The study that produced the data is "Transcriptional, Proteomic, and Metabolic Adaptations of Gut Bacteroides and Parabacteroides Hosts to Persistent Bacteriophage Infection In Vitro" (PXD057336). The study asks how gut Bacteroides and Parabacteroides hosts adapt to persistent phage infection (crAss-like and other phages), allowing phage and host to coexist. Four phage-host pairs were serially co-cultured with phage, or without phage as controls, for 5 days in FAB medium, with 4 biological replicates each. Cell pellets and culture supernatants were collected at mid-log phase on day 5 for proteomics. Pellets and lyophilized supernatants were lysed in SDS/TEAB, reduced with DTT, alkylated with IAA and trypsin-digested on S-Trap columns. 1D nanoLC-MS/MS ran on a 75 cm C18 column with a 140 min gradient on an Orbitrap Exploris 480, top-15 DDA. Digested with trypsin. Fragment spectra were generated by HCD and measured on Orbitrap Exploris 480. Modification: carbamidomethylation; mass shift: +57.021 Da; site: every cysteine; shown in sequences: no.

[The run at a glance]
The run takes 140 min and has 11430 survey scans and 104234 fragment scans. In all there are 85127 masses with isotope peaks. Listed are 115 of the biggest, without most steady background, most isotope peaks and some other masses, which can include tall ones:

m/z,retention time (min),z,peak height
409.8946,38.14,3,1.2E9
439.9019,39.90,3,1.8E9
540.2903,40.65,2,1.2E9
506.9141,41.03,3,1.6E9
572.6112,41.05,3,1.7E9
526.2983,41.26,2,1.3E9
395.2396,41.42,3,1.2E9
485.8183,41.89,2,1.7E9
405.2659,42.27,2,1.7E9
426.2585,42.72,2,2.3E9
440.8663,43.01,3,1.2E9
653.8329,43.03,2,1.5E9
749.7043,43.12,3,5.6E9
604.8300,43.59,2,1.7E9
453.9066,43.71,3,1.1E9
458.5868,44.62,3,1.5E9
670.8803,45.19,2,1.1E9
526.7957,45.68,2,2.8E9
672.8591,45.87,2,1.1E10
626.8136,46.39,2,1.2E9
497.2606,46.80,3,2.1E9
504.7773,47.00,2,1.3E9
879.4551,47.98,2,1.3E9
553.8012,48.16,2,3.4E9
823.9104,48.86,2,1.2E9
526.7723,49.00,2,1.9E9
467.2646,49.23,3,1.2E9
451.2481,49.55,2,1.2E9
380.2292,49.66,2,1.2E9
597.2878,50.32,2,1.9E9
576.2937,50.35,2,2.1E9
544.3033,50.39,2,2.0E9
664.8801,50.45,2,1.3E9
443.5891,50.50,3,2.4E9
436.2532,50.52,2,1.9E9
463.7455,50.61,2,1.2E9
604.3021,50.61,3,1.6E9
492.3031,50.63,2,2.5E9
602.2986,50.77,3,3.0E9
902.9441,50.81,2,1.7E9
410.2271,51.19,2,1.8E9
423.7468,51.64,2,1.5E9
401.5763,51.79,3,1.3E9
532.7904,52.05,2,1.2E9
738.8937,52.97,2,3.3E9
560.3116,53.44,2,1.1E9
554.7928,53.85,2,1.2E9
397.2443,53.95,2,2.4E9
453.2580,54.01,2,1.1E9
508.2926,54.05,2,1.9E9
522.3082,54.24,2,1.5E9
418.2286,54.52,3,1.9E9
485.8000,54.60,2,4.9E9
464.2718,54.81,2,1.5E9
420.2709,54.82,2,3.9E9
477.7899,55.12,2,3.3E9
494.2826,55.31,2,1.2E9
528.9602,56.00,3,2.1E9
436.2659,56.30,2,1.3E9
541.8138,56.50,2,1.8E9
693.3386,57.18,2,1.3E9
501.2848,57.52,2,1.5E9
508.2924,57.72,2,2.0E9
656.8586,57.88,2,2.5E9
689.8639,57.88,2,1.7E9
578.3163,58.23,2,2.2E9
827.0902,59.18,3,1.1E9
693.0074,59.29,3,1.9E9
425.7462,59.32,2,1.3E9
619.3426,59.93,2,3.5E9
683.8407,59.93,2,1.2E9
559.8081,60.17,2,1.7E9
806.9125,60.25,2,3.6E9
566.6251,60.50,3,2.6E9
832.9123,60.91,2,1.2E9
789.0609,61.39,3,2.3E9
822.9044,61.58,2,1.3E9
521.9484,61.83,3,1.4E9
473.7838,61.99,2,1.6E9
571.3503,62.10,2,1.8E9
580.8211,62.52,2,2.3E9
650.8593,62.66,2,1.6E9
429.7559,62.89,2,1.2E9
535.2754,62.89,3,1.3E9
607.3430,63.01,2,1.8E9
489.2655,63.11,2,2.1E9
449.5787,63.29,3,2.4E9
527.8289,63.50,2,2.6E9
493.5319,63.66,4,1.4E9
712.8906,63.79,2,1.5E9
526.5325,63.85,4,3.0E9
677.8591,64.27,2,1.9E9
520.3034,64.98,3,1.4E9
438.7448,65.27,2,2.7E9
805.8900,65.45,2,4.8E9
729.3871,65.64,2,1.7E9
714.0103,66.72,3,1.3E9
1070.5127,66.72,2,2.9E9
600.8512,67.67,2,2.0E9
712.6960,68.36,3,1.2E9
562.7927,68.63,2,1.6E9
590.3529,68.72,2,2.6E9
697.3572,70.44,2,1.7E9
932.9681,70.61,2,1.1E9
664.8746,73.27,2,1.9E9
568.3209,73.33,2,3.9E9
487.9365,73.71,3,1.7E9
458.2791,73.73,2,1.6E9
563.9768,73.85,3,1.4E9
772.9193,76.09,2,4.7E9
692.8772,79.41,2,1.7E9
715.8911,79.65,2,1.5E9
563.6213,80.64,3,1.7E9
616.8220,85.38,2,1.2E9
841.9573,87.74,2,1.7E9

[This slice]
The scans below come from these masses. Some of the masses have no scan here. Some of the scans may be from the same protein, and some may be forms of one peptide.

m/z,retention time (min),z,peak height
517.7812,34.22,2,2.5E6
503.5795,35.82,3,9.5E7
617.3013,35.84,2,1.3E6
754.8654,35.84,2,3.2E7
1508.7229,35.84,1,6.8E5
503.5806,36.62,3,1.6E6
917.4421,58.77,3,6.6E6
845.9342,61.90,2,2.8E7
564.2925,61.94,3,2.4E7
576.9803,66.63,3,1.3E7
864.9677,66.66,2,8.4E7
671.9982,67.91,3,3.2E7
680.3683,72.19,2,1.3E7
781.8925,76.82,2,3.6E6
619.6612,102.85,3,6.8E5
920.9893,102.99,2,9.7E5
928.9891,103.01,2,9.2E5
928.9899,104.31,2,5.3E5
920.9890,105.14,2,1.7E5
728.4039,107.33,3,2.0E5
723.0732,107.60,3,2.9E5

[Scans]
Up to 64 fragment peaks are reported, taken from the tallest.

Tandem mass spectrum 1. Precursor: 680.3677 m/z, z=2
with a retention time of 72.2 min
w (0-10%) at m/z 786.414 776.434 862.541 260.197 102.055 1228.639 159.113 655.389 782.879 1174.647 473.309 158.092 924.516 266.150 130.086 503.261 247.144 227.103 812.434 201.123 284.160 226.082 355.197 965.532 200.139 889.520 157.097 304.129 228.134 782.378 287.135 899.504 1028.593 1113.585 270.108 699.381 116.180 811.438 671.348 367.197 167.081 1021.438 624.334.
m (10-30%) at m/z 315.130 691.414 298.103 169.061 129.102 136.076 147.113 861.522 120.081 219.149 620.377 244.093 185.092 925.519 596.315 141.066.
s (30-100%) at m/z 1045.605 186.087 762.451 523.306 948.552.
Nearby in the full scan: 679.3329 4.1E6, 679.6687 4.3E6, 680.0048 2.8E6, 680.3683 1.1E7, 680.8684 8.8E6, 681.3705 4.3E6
Annotation: 147.113: y_1; 260.197: y_2; 473.309: y_4; 620.377: y_5; 691.414: y_6; 762.451: y_7; 861.522: y_8; 948.552: y_9; 1045.605: y_10; 523.306: y_10++; 1174.647: y_11; 186.087: b_2; 315.130: b_3; 129.102: y_1-H2O; 130.086: y_1-NH3; 169.061: b_2-NH3; 298.103: b_3-NH3; 158.092: a_2; 287.135: a_3; 157.097: int PS-CO; 167.081: int PS-H2O; 185.092: int PS; 226.082: int NE-H2O; 227.103: int EP; 244.093: int NE; 266.150: int PSV-H2O; 284.160: int PSV; 355.197: int PSVA; 102.055: imm(E); 120.081: imm(F)
Candidate peptides: {"ANEPSVAAFNVIK": "99%"}

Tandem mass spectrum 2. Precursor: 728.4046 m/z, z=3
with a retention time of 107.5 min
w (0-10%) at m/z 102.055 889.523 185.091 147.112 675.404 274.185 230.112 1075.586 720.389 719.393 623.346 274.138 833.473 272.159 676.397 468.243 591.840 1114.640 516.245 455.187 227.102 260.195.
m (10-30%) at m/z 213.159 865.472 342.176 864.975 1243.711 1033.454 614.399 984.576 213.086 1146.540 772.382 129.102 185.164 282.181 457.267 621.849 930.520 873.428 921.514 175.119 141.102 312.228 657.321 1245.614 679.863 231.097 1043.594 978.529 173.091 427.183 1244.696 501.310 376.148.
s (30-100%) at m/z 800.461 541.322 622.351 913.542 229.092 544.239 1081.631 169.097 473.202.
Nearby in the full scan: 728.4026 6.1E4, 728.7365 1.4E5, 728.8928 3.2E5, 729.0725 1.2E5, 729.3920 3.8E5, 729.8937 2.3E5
Annotation: 147.112: y_1; 1075.586: y_10; 864.975: y_17++; 921.514: y_18++; 229.092: b_2; 342.176: b_3; 129.102: y_1-H2O; 865.472: y_17++ iso1
Candidate peptides: {"NNLLGNALANIVM[Oxidation]ANGNKVVK": "90%"}

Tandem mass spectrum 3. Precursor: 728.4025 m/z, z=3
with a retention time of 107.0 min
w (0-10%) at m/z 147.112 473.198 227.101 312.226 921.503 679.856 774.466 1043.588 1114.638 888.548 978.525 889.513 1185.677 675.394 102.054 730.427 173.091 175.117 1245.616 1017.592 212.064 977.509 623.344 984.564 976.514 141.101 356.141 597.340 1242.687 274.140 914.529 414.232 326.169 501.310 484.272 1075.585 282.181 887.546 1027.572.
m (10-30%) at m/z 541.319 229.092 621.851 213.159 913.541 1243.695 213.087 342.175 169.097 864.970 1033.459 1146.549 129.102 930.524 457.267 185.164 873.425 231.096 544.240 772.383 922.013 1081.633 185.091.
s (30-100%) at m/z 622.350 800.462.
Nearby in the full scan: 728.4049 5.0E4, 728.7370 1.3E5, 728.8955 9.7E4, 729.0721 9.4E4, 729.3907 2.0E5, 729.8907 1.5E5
Same precursor as scan 2 and at about the same time. Shared peaks include that scan's b_2, b_3, y_1, y_10, y_17++ and y_18++.
Annotation: 147.112: y_1; 976.514: y_9; 1075.585: y_10; 864.970: y_17++; 921.503: y_18++; 229.092: b_2; 342.175: b_3; 129.102: y_1-H2O; 889.513: y_18-CH4SO++; 212.064: b_2-NH3; 977.509: b_10-H2O
Candidate peptides: {"NNLLGNALANIVM[Oxidation]ANGNKVVK": "90%"}

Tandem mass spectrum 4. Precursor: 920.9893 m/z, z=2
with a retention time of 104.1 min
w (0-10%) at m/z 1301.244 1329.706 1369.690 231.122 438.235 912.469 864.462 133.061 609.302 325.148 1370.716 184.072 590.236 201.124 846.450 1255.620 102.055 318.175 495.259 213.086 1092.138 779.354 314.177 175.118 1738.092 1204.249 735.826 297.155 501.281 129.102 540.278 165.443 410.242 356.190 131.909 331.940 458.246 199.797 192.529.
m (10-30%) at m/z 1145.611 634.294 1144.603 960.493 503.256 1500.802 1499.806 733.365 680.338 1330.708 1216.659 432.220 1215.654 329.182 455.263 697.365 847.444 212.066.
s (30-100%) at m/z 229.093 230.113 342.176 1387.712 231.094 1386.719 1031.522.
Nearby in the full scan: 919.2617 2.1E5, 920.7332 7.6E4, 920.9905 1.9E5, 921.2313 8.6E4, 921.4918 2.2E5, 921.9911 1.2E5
Relative to scan 3, this peptide measures about 342.22 Da lighter. The peaks in common include scan 3's b_2 and b_3. Shifted by that mass: scan 3's y_9 to 634.294 (y_6 here), y_10 to 733.365 (y_7 here).
Annotation: 318.175: y_3; 432.220: y_4; 503.256: y_5; 634.294: y_6; 733.365: y_7; 846.450: y_8; 960.493: y_9; 1031.522: y_10; 1144.603: y_11; 1215.654: y_12; 1329.706: y_13; 1386.719: y_14; 1499.806: y_15; 229.093: b_2; 342.176: b_3; 455.263: b_4; 697.365: b_7; 129.102: y_1-H2O; 1369.690: y_14-NH3; 212.066: b_2-NH3; 325.148: b_3-NH3; 438.235: b_4-NH3; 495.259: b_5-NH3; 609.302: b_6-NH3; 680.338: b_7-NH3; 864.462: b_9-NH3; 314.177: a_3; 912.469: precursor-NH3++; 356.190: int LGNA; 458.246: int NIVM; 1145.611: y_11 iso1; 1216.659: y_12 iso1; 1330.708: y_13 iso1; 1387.712: y_14 iso1; 1500.802: y_15 iso1
Candidate peptides: {"NNLLGNALANIVMANGNK": "99%"}

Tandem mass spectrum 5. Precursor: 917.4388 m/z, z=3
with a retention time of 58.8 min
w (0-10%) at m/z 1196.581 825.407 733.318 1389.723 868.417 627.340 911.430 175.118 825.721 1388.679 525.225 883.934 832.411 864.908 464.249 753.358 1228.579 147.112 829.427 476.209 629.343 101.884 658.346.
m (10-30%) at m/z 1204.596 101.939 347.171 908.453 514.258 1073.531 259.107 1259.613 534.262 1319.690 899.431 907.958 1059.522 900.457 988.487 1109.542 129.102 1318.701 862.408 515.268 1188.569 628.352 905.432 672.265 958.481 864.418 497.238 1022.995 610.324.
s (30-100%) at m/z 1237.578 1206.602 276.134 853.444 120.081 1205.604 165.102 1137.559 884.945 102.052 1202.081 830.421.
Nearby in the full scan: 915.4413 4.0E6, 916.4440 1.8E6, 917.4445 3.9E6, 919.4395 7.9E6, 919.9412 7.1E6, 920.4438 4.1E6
Annotation: 175.118: y_1; 830.421: y_7; 988.487: y_9; 1059.522: y_10; 1188.569: y_11; 1259.613: y_12; 829.427: y_16++; 958.481: y_18++; 1022.995: y_19++; 1073.531: y_20++; 1137.559: y_22++; 1202.081: y_23++; 1237.578: y_24++; 276.134: b_2; 347.171: b_3; 476.209: b_4; 899.431: y_8-H2O; 884.945: y_17-H2O++; 1228.579: y_24-H2O++; 259.107: b_2-NH3; 911.430: precursor-NH3+++; 120.081: imm(F)
Candidate peptides: {"FQAEGATEEEAKAKAEAASPLMNEAR isolated at M+1": "99%"}

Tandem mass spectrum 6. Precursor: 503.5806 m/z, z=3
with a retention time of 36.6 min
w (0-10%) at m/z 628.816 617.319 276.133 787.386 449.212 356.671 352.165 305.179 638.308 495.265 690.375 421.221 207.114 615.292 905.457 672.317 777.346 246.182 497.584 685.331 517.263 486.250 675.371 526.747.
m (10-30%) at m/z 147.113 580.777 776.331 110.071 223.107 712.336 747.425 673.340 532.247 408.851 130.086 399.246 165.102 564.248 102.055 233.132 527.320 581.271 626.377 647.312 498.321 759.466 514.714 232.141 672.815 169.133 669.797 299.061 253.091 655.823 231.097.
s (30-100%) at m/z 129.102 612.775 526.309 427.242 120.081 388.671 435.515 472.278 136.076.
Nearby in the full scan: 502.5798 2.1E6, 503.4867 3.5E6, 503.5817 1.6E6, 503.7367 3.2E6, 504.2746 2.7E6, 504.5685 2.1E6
Annotation: 147.113: y_1; 675.371: y_6; 905.457: y_8; 517.263: y_10++; 276.133: b_2; 129.102: y_1-H2O; 130.086: y_1-NH3; 787.386: y_7-NH3; 672.317: y_13-H2O++; 672.815: b_13-H2O++; 497.584: precursor-H2O+++; 102.055: imm(E); 120.081: imm(F)
Candidate peptides: {"FQAEGATEEEAKAK": "90%"}

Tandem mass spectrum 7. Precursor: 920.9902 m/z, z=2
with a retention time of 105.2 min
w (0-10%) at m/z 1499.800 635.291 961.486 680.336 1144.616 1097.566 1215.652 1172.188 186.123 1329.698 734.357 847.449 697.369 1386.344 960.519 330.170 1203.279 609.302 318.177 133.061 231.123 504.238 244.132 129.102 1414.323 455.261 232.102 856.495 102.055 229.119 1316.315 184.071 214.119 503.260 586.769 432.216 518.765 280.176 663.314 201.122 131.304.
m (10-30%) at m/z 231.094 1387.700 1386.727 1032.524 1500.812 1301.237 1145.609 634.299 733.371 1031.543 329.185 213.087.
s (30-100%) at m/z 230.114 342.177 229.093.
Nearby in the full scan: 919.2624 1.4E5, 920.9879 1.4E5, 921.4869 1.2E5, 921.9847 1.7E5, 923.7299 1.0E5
The same precursor as scan 4. The peaks in common include scan 4's y_6, y_7, y_10, y_11, y_12, y_13, y_14 and y_15.
Annotation: 318.177: y_3; 432.216: y_4; 503.260: y_5; 634.299: y_6; 733.371: y_7; 1031.543: y_10; 1144.616: y_11; 1215.652: y_12; 1329.698: y_13; 1386.727: y_14; 1499.800: y_15; 229.093: b_2; 342.177: b_3; 455.261: b_4; 697.369: b_7; 129.102: y_1-H2O; 244.132: y_2-NH3; 609.302: b_6-NH3; 680.336: b_7-NH3; 1500.812: y_15 iso1
Candidate peptides: {"NNLLGNALANIVMANGNK": "99%"}

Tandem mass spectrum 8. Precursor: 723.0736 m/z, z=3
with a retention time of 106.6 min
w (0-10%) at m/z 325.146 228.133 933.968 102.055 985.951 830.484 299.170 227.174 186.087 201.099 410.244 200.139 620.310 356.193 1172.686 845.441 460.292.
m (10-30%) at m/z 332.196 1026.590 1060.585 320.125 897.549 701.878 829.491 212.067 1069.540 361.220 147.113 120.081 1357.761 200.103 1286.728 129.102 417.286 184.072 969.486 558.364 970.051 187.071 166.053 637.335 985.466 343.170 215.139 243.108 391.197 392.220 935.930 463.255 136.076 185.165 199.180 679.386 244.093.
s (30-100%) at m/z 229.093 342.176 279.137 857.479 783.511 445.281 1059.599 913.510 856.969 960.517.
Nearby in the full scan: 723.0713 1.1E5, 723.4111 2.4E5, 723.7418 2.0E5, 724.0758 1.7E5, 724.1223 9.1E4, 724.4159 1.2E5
Compared with scan 3, the neutral mass is about 15.99 Da lighter. The peaks in common include that scan's b_2, b_3 and y_1. Moved by the same mass, divided by the ion's charge: that scan's y_9 to 960.517, y_10 to 1059.599, y_17++ to 856.969, y_18++ to 913.510.
Annotation: 147.113: y_1; 829.491: y_8; 960.517: y_9; 1059.599: y_10; 1172.686: y_11; 1286.728: y_12; 1357.761: y_13; 679.386: y_13++; 856.969: y_17++; 913.510: y_18++; 970.051: y_19++; 229.093: b_2; 342.176: b_3; 129.102: y_1-H2O; 212.067: b_2-NH3; 325.146: b_3-NH3; 201.099: a_2; 243.108: int GNA; 299.170: int NAL; 356.193: int LGNA
Candidate peptides: {"NNLLGNALANIVMANGNKVVK": "99%"}

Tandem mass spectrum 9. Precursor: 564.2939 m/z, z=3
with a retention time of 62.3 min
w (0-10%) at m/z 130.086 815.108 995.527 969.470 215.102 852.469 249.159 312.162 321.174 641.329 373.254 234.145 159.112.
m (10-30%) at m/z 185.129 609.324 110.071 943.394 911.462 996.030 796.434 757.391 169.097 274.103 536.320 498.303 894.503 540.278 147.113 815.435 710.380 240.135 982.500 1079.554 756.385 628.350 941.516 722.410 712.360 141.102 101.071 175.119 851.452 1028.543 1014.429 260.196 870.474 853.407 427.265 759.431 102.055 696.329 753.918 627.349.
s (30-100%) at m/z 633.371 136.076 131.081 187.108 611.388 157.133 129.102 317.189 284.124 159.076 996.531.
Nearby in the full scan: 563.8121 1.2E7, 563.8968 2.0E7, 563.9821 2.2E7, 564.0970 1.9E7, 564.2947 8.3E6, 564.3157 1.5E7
Annotation: 147.113: y_1; 260.196: y_2; 609.324: y_5; 722.410: y_6; 851.452: y_7; 540.278: b_5; 641.329: b_6; 712.360: b_7; 969.470: b_9; 129.102: y_1-H2O; 130.086: y_1-NH3; 169.097: b_2-NH3; 312.162: b_6-H2O++; 101.071: imm(Q); 102.055: imm(E); 136.076: imm(Y)
Candidate peptides: {"KGPEQTAQEIGEYLK": "99%"}
Likely co-fragmented peptide: ALKGQIPADYPYVVR [z=3] - 175.119: y_1; 185.129: b_2; 373.254: y_3; 498.303: b_5; 536.320: y_4; 611.388: b_6; 633.371: y_5; 796.434: y_6; 894.503: b_9; 911.462: y_7; 982.500: y_8; 1079.554: y_9

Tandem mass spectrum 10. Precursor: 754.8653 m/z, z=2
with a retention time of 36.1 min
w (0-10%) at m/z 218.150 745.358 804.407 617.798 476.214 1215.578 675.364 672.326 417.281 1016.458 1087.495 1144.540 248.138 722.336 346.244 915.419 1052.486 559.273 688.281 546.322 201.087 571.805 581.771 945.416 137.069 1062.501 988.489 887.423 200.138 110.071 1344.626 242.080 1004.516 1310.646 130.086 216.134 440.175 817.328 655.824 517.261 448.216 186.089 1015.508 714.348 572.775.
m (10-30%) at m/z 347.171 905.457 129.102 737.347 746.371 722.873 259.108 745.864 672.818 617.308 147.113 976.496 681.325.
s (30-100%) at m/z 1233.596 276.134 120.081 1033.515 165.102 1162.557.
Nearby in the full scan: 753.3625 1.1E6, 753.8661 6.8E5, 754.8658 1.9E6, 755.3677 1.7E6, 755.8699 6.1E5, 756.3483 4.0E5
Same neutral mass as scan 6, in a different charge state. Shared peaks include scan 6's b_2, y_1, y_6, y_8 and y_10++.
Annotation: 147.113: y_1; 218.150: y_2; 346.244: y_3; 417.281: y_4; 546.322: y_5; 675.364: y_6; 804.407: y_7; 905.457: y_8; 976.496: y_9; 1033.515: y_10; 517.261: y_10++; 1162.557: y_11; 1233.596: y_12; 681.325: y_13++; 276.134: b_2; 347.171: b_3; 476.214: b_4; 129.102: y_1-H2O; 130.086: y_1-NH3; 200.138: y_2-H2O; 1015.508: y_10-H2O; 1144.540: y_11-H2O; 572.775: y_11-H2O++; 1215.578: y_12-H2O; 672.326: y_13-H2O++; 259.108: b_2-NH3; 817.328: b_8-NH3; 248.138: a_2; 448.216: a_4; 745.864: precursor-H2O++; 201.087: int AE; 120.081: imm(F); 746.371: precursor-H2O++ iso1
Candidate peptides: {"FQAEGATEEEAKAK": "99%"}

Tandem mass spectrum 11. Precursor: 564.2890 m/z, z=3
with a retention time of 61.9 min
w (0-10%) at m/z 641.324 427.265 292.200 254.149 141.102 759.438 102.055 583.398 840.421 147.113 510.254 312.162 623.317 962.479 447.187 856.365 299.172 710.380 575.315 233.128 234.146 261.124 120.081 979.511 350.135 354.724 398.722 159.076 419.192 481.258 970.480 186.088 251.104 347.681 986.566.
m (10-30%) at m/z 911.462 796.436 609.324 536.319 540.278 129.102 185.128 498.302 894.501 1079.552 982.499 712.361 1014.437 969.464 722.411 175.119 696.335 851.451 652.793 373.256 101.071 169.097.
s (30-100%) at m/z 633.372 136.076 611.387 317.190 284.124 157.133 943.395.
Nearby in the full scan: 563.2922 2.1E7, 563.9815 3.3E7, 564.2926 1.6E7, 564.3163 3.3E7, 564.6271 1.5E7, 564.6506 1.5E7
Same precursor as scan 9 and at about the same time. Shared peaks include that scan's b_5, b_6, b_7, b_9, y_1, y_5, y_6 and y_7.
Annotation: 147.113: y_1; 609.324: y_5; 722.411: y_6; 851.451: y_7; 979.511: y_8; 540.278: b_5; 641.324: b_6; 712.361: b_7; 840.421: b_8; 969.464: b_9; 129.102: y_1-H2O; 962.479: y_8-NH3; 481.258: y_8-H2O++; 696.335: y_12-NH3++; 169.097: b_2-NH3; 623.317: b_6-H2O; 312.162: b_6-H2O++; 347.681: b_7-H2O++; 284.124: int GPE; 350.135: int GEY; 101.071: imm(Q); 102.055: imm(E); 136.076: imm(Y)
Candidate peptides: {"KGPEQTAQEIGEYLK": "90%"}
Likely co-fragmented peptide: ALKGQIPADYPYVVR [z=3] - 175.119: y_1; 185.128: b_2; 373.256: y_3; 498.302: b_5; 536.319: y_4; 611.387: b_6; 633.372: y_5; 796.436: y_6; 894.501: b_9; 911.462: y_7; 982.499: y_8; 1079.552: y_9

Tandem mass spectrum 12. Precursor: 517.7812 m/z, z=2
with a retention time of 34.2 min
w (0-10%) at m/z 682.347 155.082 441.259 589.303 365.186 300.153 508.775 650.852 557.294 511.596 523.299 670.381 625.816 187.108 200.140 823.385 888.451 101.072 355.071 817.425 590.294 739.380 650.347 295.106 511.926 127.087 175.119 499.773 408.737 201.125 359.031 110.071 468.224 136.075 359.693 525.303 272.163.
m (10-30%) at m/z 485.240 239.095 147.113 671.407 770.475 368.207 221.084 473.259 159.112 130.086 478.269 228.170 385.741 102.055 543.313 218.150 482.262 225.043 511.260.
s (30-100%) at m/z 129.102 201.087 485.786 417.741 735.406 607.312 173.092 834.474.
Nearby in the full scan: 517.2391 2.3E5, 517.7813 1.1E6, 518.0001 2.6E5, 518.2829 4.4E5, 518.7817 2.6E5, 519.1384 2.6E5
Annotation: 147.113: y_1; 218.150: y_2; 365.186: y_3; 478.269: y_4; 607.312: y_5; 735.406: y_6; 368.207: y_6++; 834.474: y_7; 417.741: y_7++; 482.262: y_8++; 201.087: b_2; 300.153: b_3; 557.294: b_5; 670.381: b_6; 888.451: b_8; 129.102: y_1-H2O; 130.086: y_1-NH3; 200.140: y_2-H2O; 201.125: y_2-NH3; 543.313: y_5-CH4SO; 589.303: y_5-H2O; 671.407: y_6-CH4SO; 359.693: y_6-NH3++; 770.475: y_7-CH4SO; 385.741: y_7-CH4SO++; 408.737: y_7-H2O++; 473.259: y_8-H2O++; 173.092: a_2; 272.163: a_3; 485.786: precursor-CH4SO++; 508.775: precursor-H2O++; 228.170: int VK; 102.055: imm(E)
Candidate peptides: {"AEVKELM[Oxidation]AK": "99%"}

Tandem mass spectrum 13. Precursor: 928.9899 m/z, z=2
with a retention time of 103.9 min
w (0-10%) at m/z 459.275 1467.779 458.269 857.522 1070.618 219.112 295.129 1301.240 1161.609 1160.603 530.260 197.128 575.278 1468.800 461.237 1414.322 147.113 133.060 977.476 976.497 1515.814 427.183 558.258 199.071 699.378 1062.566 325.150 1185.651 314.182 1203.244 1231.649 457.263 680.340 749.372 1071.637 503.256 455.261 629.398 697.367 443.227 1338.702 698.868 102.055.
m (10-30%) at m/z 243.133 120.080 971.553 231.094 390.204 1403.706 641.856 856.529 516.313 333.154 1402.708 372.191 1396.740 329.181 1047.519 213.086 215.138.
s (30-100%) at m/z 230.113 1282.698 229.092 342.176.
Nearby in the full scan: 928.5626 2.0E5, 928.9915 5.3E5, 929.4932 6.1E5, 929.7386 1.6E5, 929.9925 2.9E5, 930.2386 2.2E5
Against scan 7, this peptide measures about 16.00 Da heavier. Recurring here: scan 7's b_2, b_3, b_4, b_7 and y_5. Moved by the same mass: scan 7's y_7 to 749.372, y_11 to 1160.603, y_12 to 1231.649, y_14 to 1402.708, y_15 to 1515.814.
Annotation: 147.113: y_1; 503.256: y_5; 749.372: y_7; 976.497: y_9; 1047.519: y_10; 1160.603: y_11; 1231.649: y_12; 1402.708: y_14; 1515.814: y_15; 229.092: b_2; 342.176: b_3; 455.261: b_4; 697.367: b_7; 1338.702: y_14-CH4SO; 325.150: b_3-NH3; 680.340: b_7-NH3; 314.182: a_3; 1161.609: y_11 iso1; 1403.706: y_14 iso1
Candidate peptides: {"NNLLGNALANIVM[Oxidation]ANGNK": "99%"}
Likely co-fragmented peptide: ELFANPDVDGGLIGGAALK [z=2] - 243.133: b_2; 390.204: b_3; 461.237: b_4; 516.313: y_6; 575.278: b_5; 629.398: y_7; 856.529: y_10; 971.553: y_11; 1070.618: y_12; 1185.651: y_13; 1282.698: y_14; 1396.740: y_15; 1467.779: y_16

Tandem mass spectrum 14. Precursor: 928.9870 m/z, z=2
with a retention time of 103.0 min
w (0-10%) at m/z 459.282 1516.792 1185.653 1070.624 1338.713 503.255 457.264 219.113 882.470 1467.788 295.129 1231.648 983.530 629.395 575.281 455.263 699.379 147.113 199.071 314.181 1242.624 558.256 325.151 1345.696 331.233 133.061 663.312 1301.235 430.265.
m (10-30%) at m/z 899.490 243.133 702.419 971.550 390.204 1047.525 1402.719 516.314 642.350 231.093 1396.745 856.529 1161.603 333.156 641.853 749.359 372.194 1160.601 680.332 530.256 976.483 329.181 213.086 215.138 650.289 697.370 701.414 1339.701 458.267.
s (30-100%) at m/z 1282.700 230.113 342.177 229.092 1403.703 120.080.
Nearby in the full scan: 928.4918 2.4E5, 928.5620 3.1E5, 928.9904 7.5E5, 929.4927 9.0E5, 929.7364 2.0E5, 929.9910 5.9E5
Same precursor as scan 13. Shared peaks include scan 13's y_1, y_5, y_7, y_9, y_10, y_11, y_12 and y_14.
Annotation: 147.113: y_1; 503.255: y_5; 650.289: y_6; 749.359: y_7; 976.483: y_9; 1047.525: y_10; 1160.601: y_11; 1231.648: y_12; 1345.696: y_13; 1402.719: y_14; 229.092: b_2; 342.177: b_3; 455.263: b_4; 697.370: b_7; 983.530: y_10-CH4SO; 1338.713: y_14-CH4SO; 325.151: b_3-NH3; 680.332: b_7-NH3; 314.181: a_3; 1161.603: y_11 iso1
Candidate peptides: {"NNLLGNALANIVM[Oxidation]ANGNK": "99%"}

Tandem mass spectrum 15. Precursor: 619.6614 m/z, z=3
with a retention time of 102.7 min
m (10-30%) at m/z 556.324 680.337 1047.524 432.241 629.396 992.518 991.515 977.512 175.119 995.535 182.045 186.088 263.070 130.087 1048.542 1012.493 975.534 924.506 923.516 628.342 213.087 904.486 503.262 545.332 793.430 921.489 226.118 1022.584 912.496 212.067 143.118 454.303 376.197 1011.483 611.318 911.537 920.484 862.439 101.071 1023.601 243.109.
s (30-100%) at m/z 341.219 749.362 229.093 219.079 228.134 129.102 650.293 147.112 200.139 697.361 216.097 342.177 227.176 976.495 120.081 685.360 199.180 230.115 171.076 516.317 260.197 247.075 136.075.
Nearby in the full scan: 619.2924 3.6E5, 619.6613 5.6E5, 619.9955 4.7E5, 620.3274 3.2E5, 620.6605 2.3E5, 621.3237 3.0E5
Same neutral mass as scan 13, in a different charge state. The peaks in common include scan 13's b_2, b_3, b_7, y_1, y_5, y_7, y_9 and y_10.
Annotation: 147.112: y_1; 503.262: y_5; 650.293: y_6; 749.362: y_7; 862.439: y_8; 976.495: y_9; 1047.524: y_10; 229.093: b_2; 342.177: b_3; 697.361: b_7; 995.535: b_10; 129.102: y_1-H2O; 130.087: y_1-NH3; 685.360: y_7-CH4SO; 912.496: y_9-CH4SO; 212.067: b_2-NH3; 680.337: b_7-NH3; 793.430: b_8-NH3; 977.512: b_10-H2O; 243.109: int GNA; 341.219: int NLL
Candidate peptides: {"NNLLGNALANIVM[Oxidation]ANGNK": "99%"}

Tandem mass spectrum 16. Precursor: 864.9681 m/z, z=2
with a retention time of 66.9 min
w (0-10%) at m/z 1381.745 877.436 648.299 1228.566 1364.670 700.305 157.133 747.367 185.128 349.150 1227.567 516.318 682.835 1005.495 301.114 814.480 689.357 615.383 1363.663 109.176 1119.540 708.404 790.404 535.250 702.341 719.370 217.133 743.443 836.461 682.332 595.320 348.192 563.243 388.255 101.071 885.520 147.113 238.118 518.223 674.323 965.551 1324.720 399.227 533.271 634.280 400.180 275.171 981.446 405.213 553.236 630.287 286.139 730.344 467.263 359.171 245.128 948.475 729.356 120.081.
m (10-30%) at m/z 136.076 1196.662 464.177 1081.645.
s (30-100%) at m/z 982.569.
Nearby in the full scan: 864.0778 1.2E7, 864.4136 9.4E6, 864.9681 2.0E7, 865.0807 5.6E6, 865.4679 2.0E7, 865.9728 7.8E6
Annotation: 147.113: y_1; 275.171: y_2; 388.255: y_3; 516.318: y_4; 615.383: y_5; 743.443: y_6; 814.480: y_7; 885.520: y_8; 982.569: y_9; 1081.645: y_10; 1196.662: y_11; 1324.720: y_12; 1381.745: y_13; 185.128: b_2; 348.192: b_3; 405.213: b_4; 533.271: b_5; 648.299: b_6; 747.367: b_7; 630.287: b_6-H2O; 729.356: b_7-H2O; 730.344: b_7-NH3; 157.133: a_2; 719.370: a_7; 301.114: int GQD; 349.150: int YGQ; 400.180: int GQDV; 464.177: int YGQD; 467.263: int PAAQV; 595.320: int PAAQVQ; 101.071: imm(Q); 136.076: imm(Y)
Candidate peptides: {"ALYGQDVPAAQVQLQK": "99%"}
Likely co-fragmented peptide: AETHNFPTTVEPFNGASTGTGGEIR [z=3] - 553.236: b_5; 689.357: y_7; 700.305: b_6; 790.404: y_8; 877.436: y_9; 948.475: y_10; 1005.495: y_11; 1119.540: y_12; 1227.567: b_11; 1363.663: y_14

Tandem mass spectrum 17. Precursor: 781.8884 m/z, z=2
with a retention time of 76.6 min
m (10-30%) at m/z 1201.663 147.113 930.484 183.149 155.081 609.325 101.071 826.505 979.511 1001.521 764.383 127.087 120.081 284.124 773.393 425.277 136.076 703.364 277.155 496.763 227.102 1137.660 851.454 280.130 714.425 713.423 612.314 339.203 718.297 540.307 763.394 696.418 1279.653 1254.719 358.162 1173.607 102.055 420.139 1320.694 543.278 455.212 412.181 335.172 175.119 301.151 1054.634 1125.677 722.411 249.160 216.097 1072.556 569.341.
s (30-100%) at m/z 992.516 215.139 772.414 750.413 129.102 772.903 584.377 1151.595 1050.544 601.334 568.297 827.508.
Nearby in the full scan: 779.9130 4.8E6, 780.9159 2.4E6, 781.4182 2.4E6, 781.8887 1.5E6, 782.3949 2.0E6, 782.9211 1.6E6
Compared with scan 11, the neutral mass is about 128.08 Da lighter. Shared peaks include scan 11's y_1, y_5, y_6, y_7 and y_8.
Annotation: 147.113: y_1; 609.325: y_5; 722.411: y_6; 851.454: y_7; 979.511: y_8; 1050.544: y_9; 1151.595: y_10; 1279.653: y_11; 155.081: b_2; 284.124: b_3; 412.181: b_4; 129.102: y_1-H2O; 127.087: a_2; 301.151: int QTA; 101.071: imm(Q); 102.055: imm(E); 136.076: imm(Y)
Candidate peptides: {"GPEQTAQEIGEYLK": "99%"}

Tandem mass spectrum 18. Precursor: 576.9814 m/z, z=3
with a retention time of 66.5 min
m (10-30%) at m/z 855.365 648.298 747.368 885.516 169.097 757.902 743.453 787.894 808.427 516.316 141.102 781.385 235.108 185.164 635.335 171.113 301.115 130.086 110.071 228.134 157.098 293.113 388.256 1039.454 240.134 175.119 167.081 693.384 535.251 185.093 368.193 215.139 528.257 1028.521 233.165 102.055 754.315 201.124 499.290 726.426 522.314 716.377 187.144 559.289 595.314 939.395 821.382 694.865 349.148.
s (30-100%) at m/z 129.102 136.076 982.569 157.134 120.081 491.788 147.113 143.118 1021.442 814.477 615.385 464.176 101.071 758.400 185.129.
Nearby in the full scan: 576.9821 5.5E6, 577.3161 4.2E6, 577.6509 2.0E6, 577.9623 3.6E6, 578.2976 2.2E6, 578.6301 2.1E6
Same neutral mass as scan 16, at another charge and at about the same time. Shared peaks include scan 16's b_7, y_1, y_3, y_4, y_5, y_7, y_8 and y_9.
Annotation: 147.113: y_1; 388.256: y_3; 516.316: y_4; 615.385: y_5; 814.477: y_7; 885.516: y_8; 982.569: y_9; 491.788: y_9++; 185.129: b_2; 648.298: b_6; 747.368: b_7; 129.102: y_1-H2O; 130.086: y_1-NH3; 499.290: y_4-NH3; 157.134: a_2; 240.134: int PAA; 301.115: int GQD; 368.193: int PAAQ; 464.176: int YGQD; 101.071: imm(Q); 136.076: imm(Y)
Candidate peptides: {"ALYGQDVPAAQVQLQK": "99%"}

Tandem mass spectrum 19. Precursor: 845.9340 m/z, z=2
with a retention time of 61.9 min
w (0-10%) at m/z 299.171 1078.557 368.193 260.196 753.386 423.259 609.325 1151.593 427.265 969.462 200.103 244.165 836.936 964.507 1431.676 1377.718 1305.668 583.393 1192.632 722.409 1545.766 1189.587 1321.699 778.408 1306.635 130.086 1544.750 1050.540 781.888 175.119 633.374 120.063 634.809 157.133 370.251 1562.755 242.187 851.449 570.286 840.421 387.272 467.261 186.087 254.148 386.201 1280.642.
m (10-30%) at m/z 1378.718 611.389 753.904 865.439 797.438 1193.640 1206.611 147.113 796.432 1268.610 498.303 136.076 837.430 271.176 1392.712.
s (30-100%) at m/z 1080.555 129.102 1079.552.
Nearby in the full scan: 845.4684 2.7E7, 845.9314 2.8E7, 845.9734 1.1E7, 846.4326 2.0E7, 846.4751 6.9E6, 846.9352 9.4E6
The same neutral mass as scan 9, in a different charge state and at about the same time. Shared peaks include that scan's b_9, y_1, y_2, y_5, y_6 and y_7.
Annotation: 147.113: y_1; 260.196: y_2; 423.259: y_3; 609.325: y_5; 722.409: y_6; 851.449: y_7; 1050.540: y_9; 1151.593: y_10; 1562.755: y_14; 781.888: y_14++; 840.421: b_8; 969.462: b_9; 570.286: b_11++; 1268.610: b_12; 634.809: b_12++; 1431.676: b_13; 1544.750: b_14; 129.102: y_1-H2O; 130.086: y_1-NH3; 242.187: y_2-H2O; 836.936: precursor-H2O++; 837.430: precursor-NH3++; 136.076: imm(Y); 1545.766: b_14 iso1
Candidate peptides: {"KGPEQTAQEIGEYLK": "99%"}
Likely co-fragmented peptide: AAGVSVQNVSGTFGTAPK [z=2] - 200.103: b_3; 244.165: y_2; 299.171: b_4; 386.201: b_5; 778.408: y_8; 865.439: y_9; 964.507: y_10; 1078.557: y_11; 1206.611: y_12; 1392.712: y_14

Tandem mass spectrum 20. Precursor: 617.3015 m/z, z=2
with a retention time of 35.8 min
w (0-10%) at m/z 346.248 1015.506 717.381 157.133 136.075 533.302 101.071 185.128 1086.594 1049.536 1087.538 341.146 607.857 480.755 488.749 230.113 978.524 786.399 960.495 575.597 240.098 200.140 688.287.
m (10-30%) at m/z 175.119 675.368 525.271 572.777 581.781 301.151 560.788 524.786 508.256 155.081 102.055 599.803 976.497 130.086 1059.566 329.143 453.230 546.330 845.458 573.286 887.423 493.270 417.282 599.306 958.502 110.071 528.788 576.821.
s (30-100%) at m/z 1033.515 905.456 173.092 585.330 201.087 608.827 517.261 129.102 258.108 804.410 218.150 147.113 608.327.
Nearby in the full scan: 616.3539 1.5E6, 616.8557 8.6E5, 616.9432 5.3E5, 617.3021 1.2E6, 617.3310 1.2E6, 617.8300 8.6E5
Relative to scan 10, this peptide measures about 275.13 Da lighter. The two peak together, so the shorter may have broken off the longer in the ion source. The peaks in common include that scan's y_4, y_5, y_6, y_7, y_8, y_9, y_10 and y_10++. Moved by the same mass: scan 10's b_4 to 201.087 (b_2 here).
Annotation: 147.113: y_1; 218.150: y_2; 346.248: y_3; 417.282: y_4; 546.330: y_5; 675.368: y_6; 804.410: y_7; 905.456: y_8; 453.230: y_8++; 976.497: y_9; 488.749: y_9++; 1033.515: y_10; 517.261: y_10++; 581.781: y_11++; 201.087: b_2; 258.108: b_3; 329.143: b_4; 129.102: y_1-H2O; 130.086: y_1-NH3; 200.140: y_2-H2O; 786.399: y_7-H2O; 1015.506: y_10-H2O; 508.256: y_10-H2O++; 572.777: y_11-H2O++; 240.098: b_3-H2O; 173.092: a_2; 230.113: a_3; 301.151: a_4; 102.055: imm(E)
Candidate peptides: {"AEGATEEEAKAK": "99%"}

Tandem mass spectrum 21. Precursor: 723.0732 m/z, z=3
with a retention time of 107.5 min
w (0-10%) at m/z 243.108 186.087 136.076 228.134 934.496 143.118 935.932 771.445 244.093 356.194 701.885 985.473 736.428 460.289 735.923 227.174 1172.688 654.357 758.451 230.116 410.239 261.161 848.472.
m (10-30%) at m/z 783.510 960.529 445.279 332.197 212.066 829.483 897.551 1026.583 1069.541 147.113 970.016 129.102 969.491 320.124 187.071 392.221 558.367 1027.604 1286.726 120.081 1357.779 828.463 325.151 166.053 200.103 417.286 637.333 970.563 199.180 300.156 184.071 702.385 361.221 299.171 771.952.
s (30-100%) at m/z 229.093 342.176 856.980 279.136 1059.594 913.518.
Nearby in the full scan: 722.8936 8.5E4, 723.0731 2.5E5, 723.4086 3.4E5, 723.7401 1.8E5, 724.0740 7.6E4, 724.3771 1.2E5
The same precursor as scan 8. Recurring here: scan 8's y_8, y_9, y_10, y_11, y_12, y_13, y_17++ and y_18++.
Annotation: 147.113: y_1; 758.451: y_7; 829.483: y_8; 960.529: y_9; 1059.594: y_10; 1172.688: y_11; 1286.726: y_12; 1357.779: y_13; 735.923: y_14++; 771.445: y_15++; 828.463: y_16++; 856.980: y_17++; 913.518: y_18++; 229.093: b_2; 342.176: b_3; 129.102: y_1-H2O; 848.472: y_17-NH3++; 212.066: b_2-NH3; 325.151: b_3-NH3; 186.087: int NA; 199.180: int LL-CO; 227.174: int LL; 228.134: int NL; 243.108: int GNA; 299.171: int NAL; 356.194: int LGNA; 736.428: y_14++ iso1; 771.952: y_15++ iso1
Candidate peptides: {"NNLLGNALANIVMANGNKVVK": "99%"}

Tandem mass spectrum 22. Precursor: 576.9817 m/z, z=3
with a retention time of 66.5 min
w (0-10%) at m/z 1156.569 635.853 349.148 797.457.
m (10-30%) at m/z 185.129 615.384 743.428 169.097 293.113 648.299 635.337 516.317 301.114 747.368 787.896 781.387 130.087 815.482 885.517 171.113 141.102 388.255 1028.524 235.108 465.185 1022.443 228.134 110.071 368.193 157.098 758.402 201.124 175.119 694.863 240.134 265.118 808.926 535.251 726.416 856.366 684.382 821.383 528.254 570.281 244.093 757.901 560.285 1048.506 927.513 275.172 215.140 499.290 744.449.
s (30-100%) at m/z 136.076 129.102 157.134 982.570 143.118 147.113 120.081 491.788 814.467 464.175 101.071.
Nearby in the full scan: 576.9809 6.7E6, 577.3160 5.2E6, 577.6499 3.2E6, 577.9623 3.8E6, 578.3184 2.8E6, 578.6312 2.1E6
Same precursor as scan 18 and at about the same time. Recurring here: scan 18's b_7, y_1, y_3, y_4, y_5, y_8, y_9 and y_9++.
Annotation: 147.113: y_1; 275.172: y_2; 388.255: y_3; 516.317: y_4; 615.384: y_5; 885.517: y_8; 982.570: y_9; 491.788: y_9++; 185.129: b_2; 648.299: b_6; 747.368: b_7; 129.102: y_1-H2O; 130.087: y_1-NH3; 499.290: y_4-NH3; 726.416: y_6-NH3; 797.457: y_7-NH3; 157.134: a_2; 141.102: int PA-CO; 169.097: int PA; 228.134: int QV; 240.134: int PAA; 244.093: int QD; 301.114: int GQD; 349.148: int YGQ; 368.193: int PAAQ; 464.175: int YGQD; 101.071: imm(Q); 136.076: imm(Y)
Candidate peptides: {"ALYGQDVPAAQVQLQK": "99%"}

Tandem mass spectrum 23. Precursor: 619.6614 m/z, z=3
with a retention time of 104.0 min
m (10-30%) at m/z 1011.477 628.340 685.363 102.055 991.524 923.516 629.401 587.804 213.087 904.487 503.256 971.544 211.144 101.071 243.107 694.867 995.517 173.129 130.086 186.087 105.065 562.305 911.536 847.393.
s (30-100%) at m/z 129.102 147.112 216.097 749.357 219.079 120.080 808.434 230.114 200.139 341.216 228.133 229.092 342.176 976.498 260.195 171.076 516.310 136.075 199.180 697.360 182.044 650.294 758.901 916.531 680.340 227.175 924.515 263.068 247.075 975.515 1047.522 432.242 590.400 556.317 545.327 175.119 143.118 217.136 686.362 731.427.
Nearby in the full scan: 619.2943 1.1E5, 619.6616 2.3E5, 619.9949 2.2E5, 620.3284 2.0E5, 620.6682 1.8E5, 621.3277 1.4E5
The same precursor as scan 15. The peaks in common include that scan's b_3, b_7, b_10, y_1, y_5, y_6, y_7 and y_10.
Annotation: 147.112: y_1; 503.256: y_5; 650.294: y_6; 749.357: y_7; 1047.522: y_10; 229.092: b_2; 342.176: b_3; 697.360: b_7; 995.517: b_10; 129.102: y_1-H2O; 130.086: y_1-NH3; 685.363: y_7-CH4SO; 680.340: b_7-NH3; 243.107: int GNA; 341.216: int NLL
Candidate peptides: {"NNLLGNALANIVM[Oxidation]ANGNK": "99%"}

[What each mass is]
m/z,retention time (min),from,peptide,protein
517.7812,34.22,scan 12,AEVKELM[Oxidation]AK,argS
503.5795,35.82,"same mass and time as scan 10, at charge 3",FQAEGATEEEAKAK,argS
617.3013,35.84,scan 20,AEGATEEEAKAK,argS
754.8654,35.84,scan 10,FQAEGATEEEAKAK,argS
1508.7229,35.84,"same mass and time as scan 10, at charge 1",FQAEGATEEEAKAK,argS
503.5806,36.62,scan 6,FQAEGATEEEAKAK,argS
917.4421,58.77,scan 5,FQAEGATEEEAKAKAEAASPLMNEAR isolated at M+1,argS
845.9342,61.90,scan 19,KGPEQTAQEIGEYLK,argS
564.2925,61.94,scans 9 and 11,KGPEQTAQEIGEYLK,argS
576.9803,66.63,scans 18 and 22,ALYGQDVPAAQVQLQK,argS
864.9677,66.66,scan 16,ALYGQDVPAAQVQLQK,argS
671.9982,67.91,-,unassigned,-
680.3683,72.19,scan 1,ANEPSVAAFNVIK,argS
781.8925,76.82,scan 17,GPEQTAQEIGEYLK,argS
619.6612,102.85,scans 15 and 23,NNLLGNALANIVM[Oxidation]ANGNK,argS
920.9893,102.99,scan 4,NNLLGNALANIVMANGNK,argS
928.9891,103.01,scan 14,NNLLGNALANIVM[Oxidation]ANGNK,argS
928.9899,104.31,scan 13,NNLLGNALANIVM[Oxidation]ANGNK,argS
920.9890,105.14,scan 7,NNLLGNALANIVMANGNK,argS
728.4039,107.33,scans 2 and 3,NNLLGNALANIVM[Oxidation]ANGNKVVK,argS
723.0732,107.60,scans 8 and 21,NNLLGNALANIVMANGNKVVK,argS

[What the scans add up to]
- Scans 1, 2, 3, 4, 5, 6, 7, 8, 9, 10, 11, 12, 13, 14, 15, 16, 17, 18, 19, 20, 21, 22 and 23: 10 peptides of Arginine--tRNA ligase (argS, A0A3E4L2C0, Bacteroides intestinalis). These scans cover residues 17-32, 54-81, 138-158 and 209-243 of its 605 residues.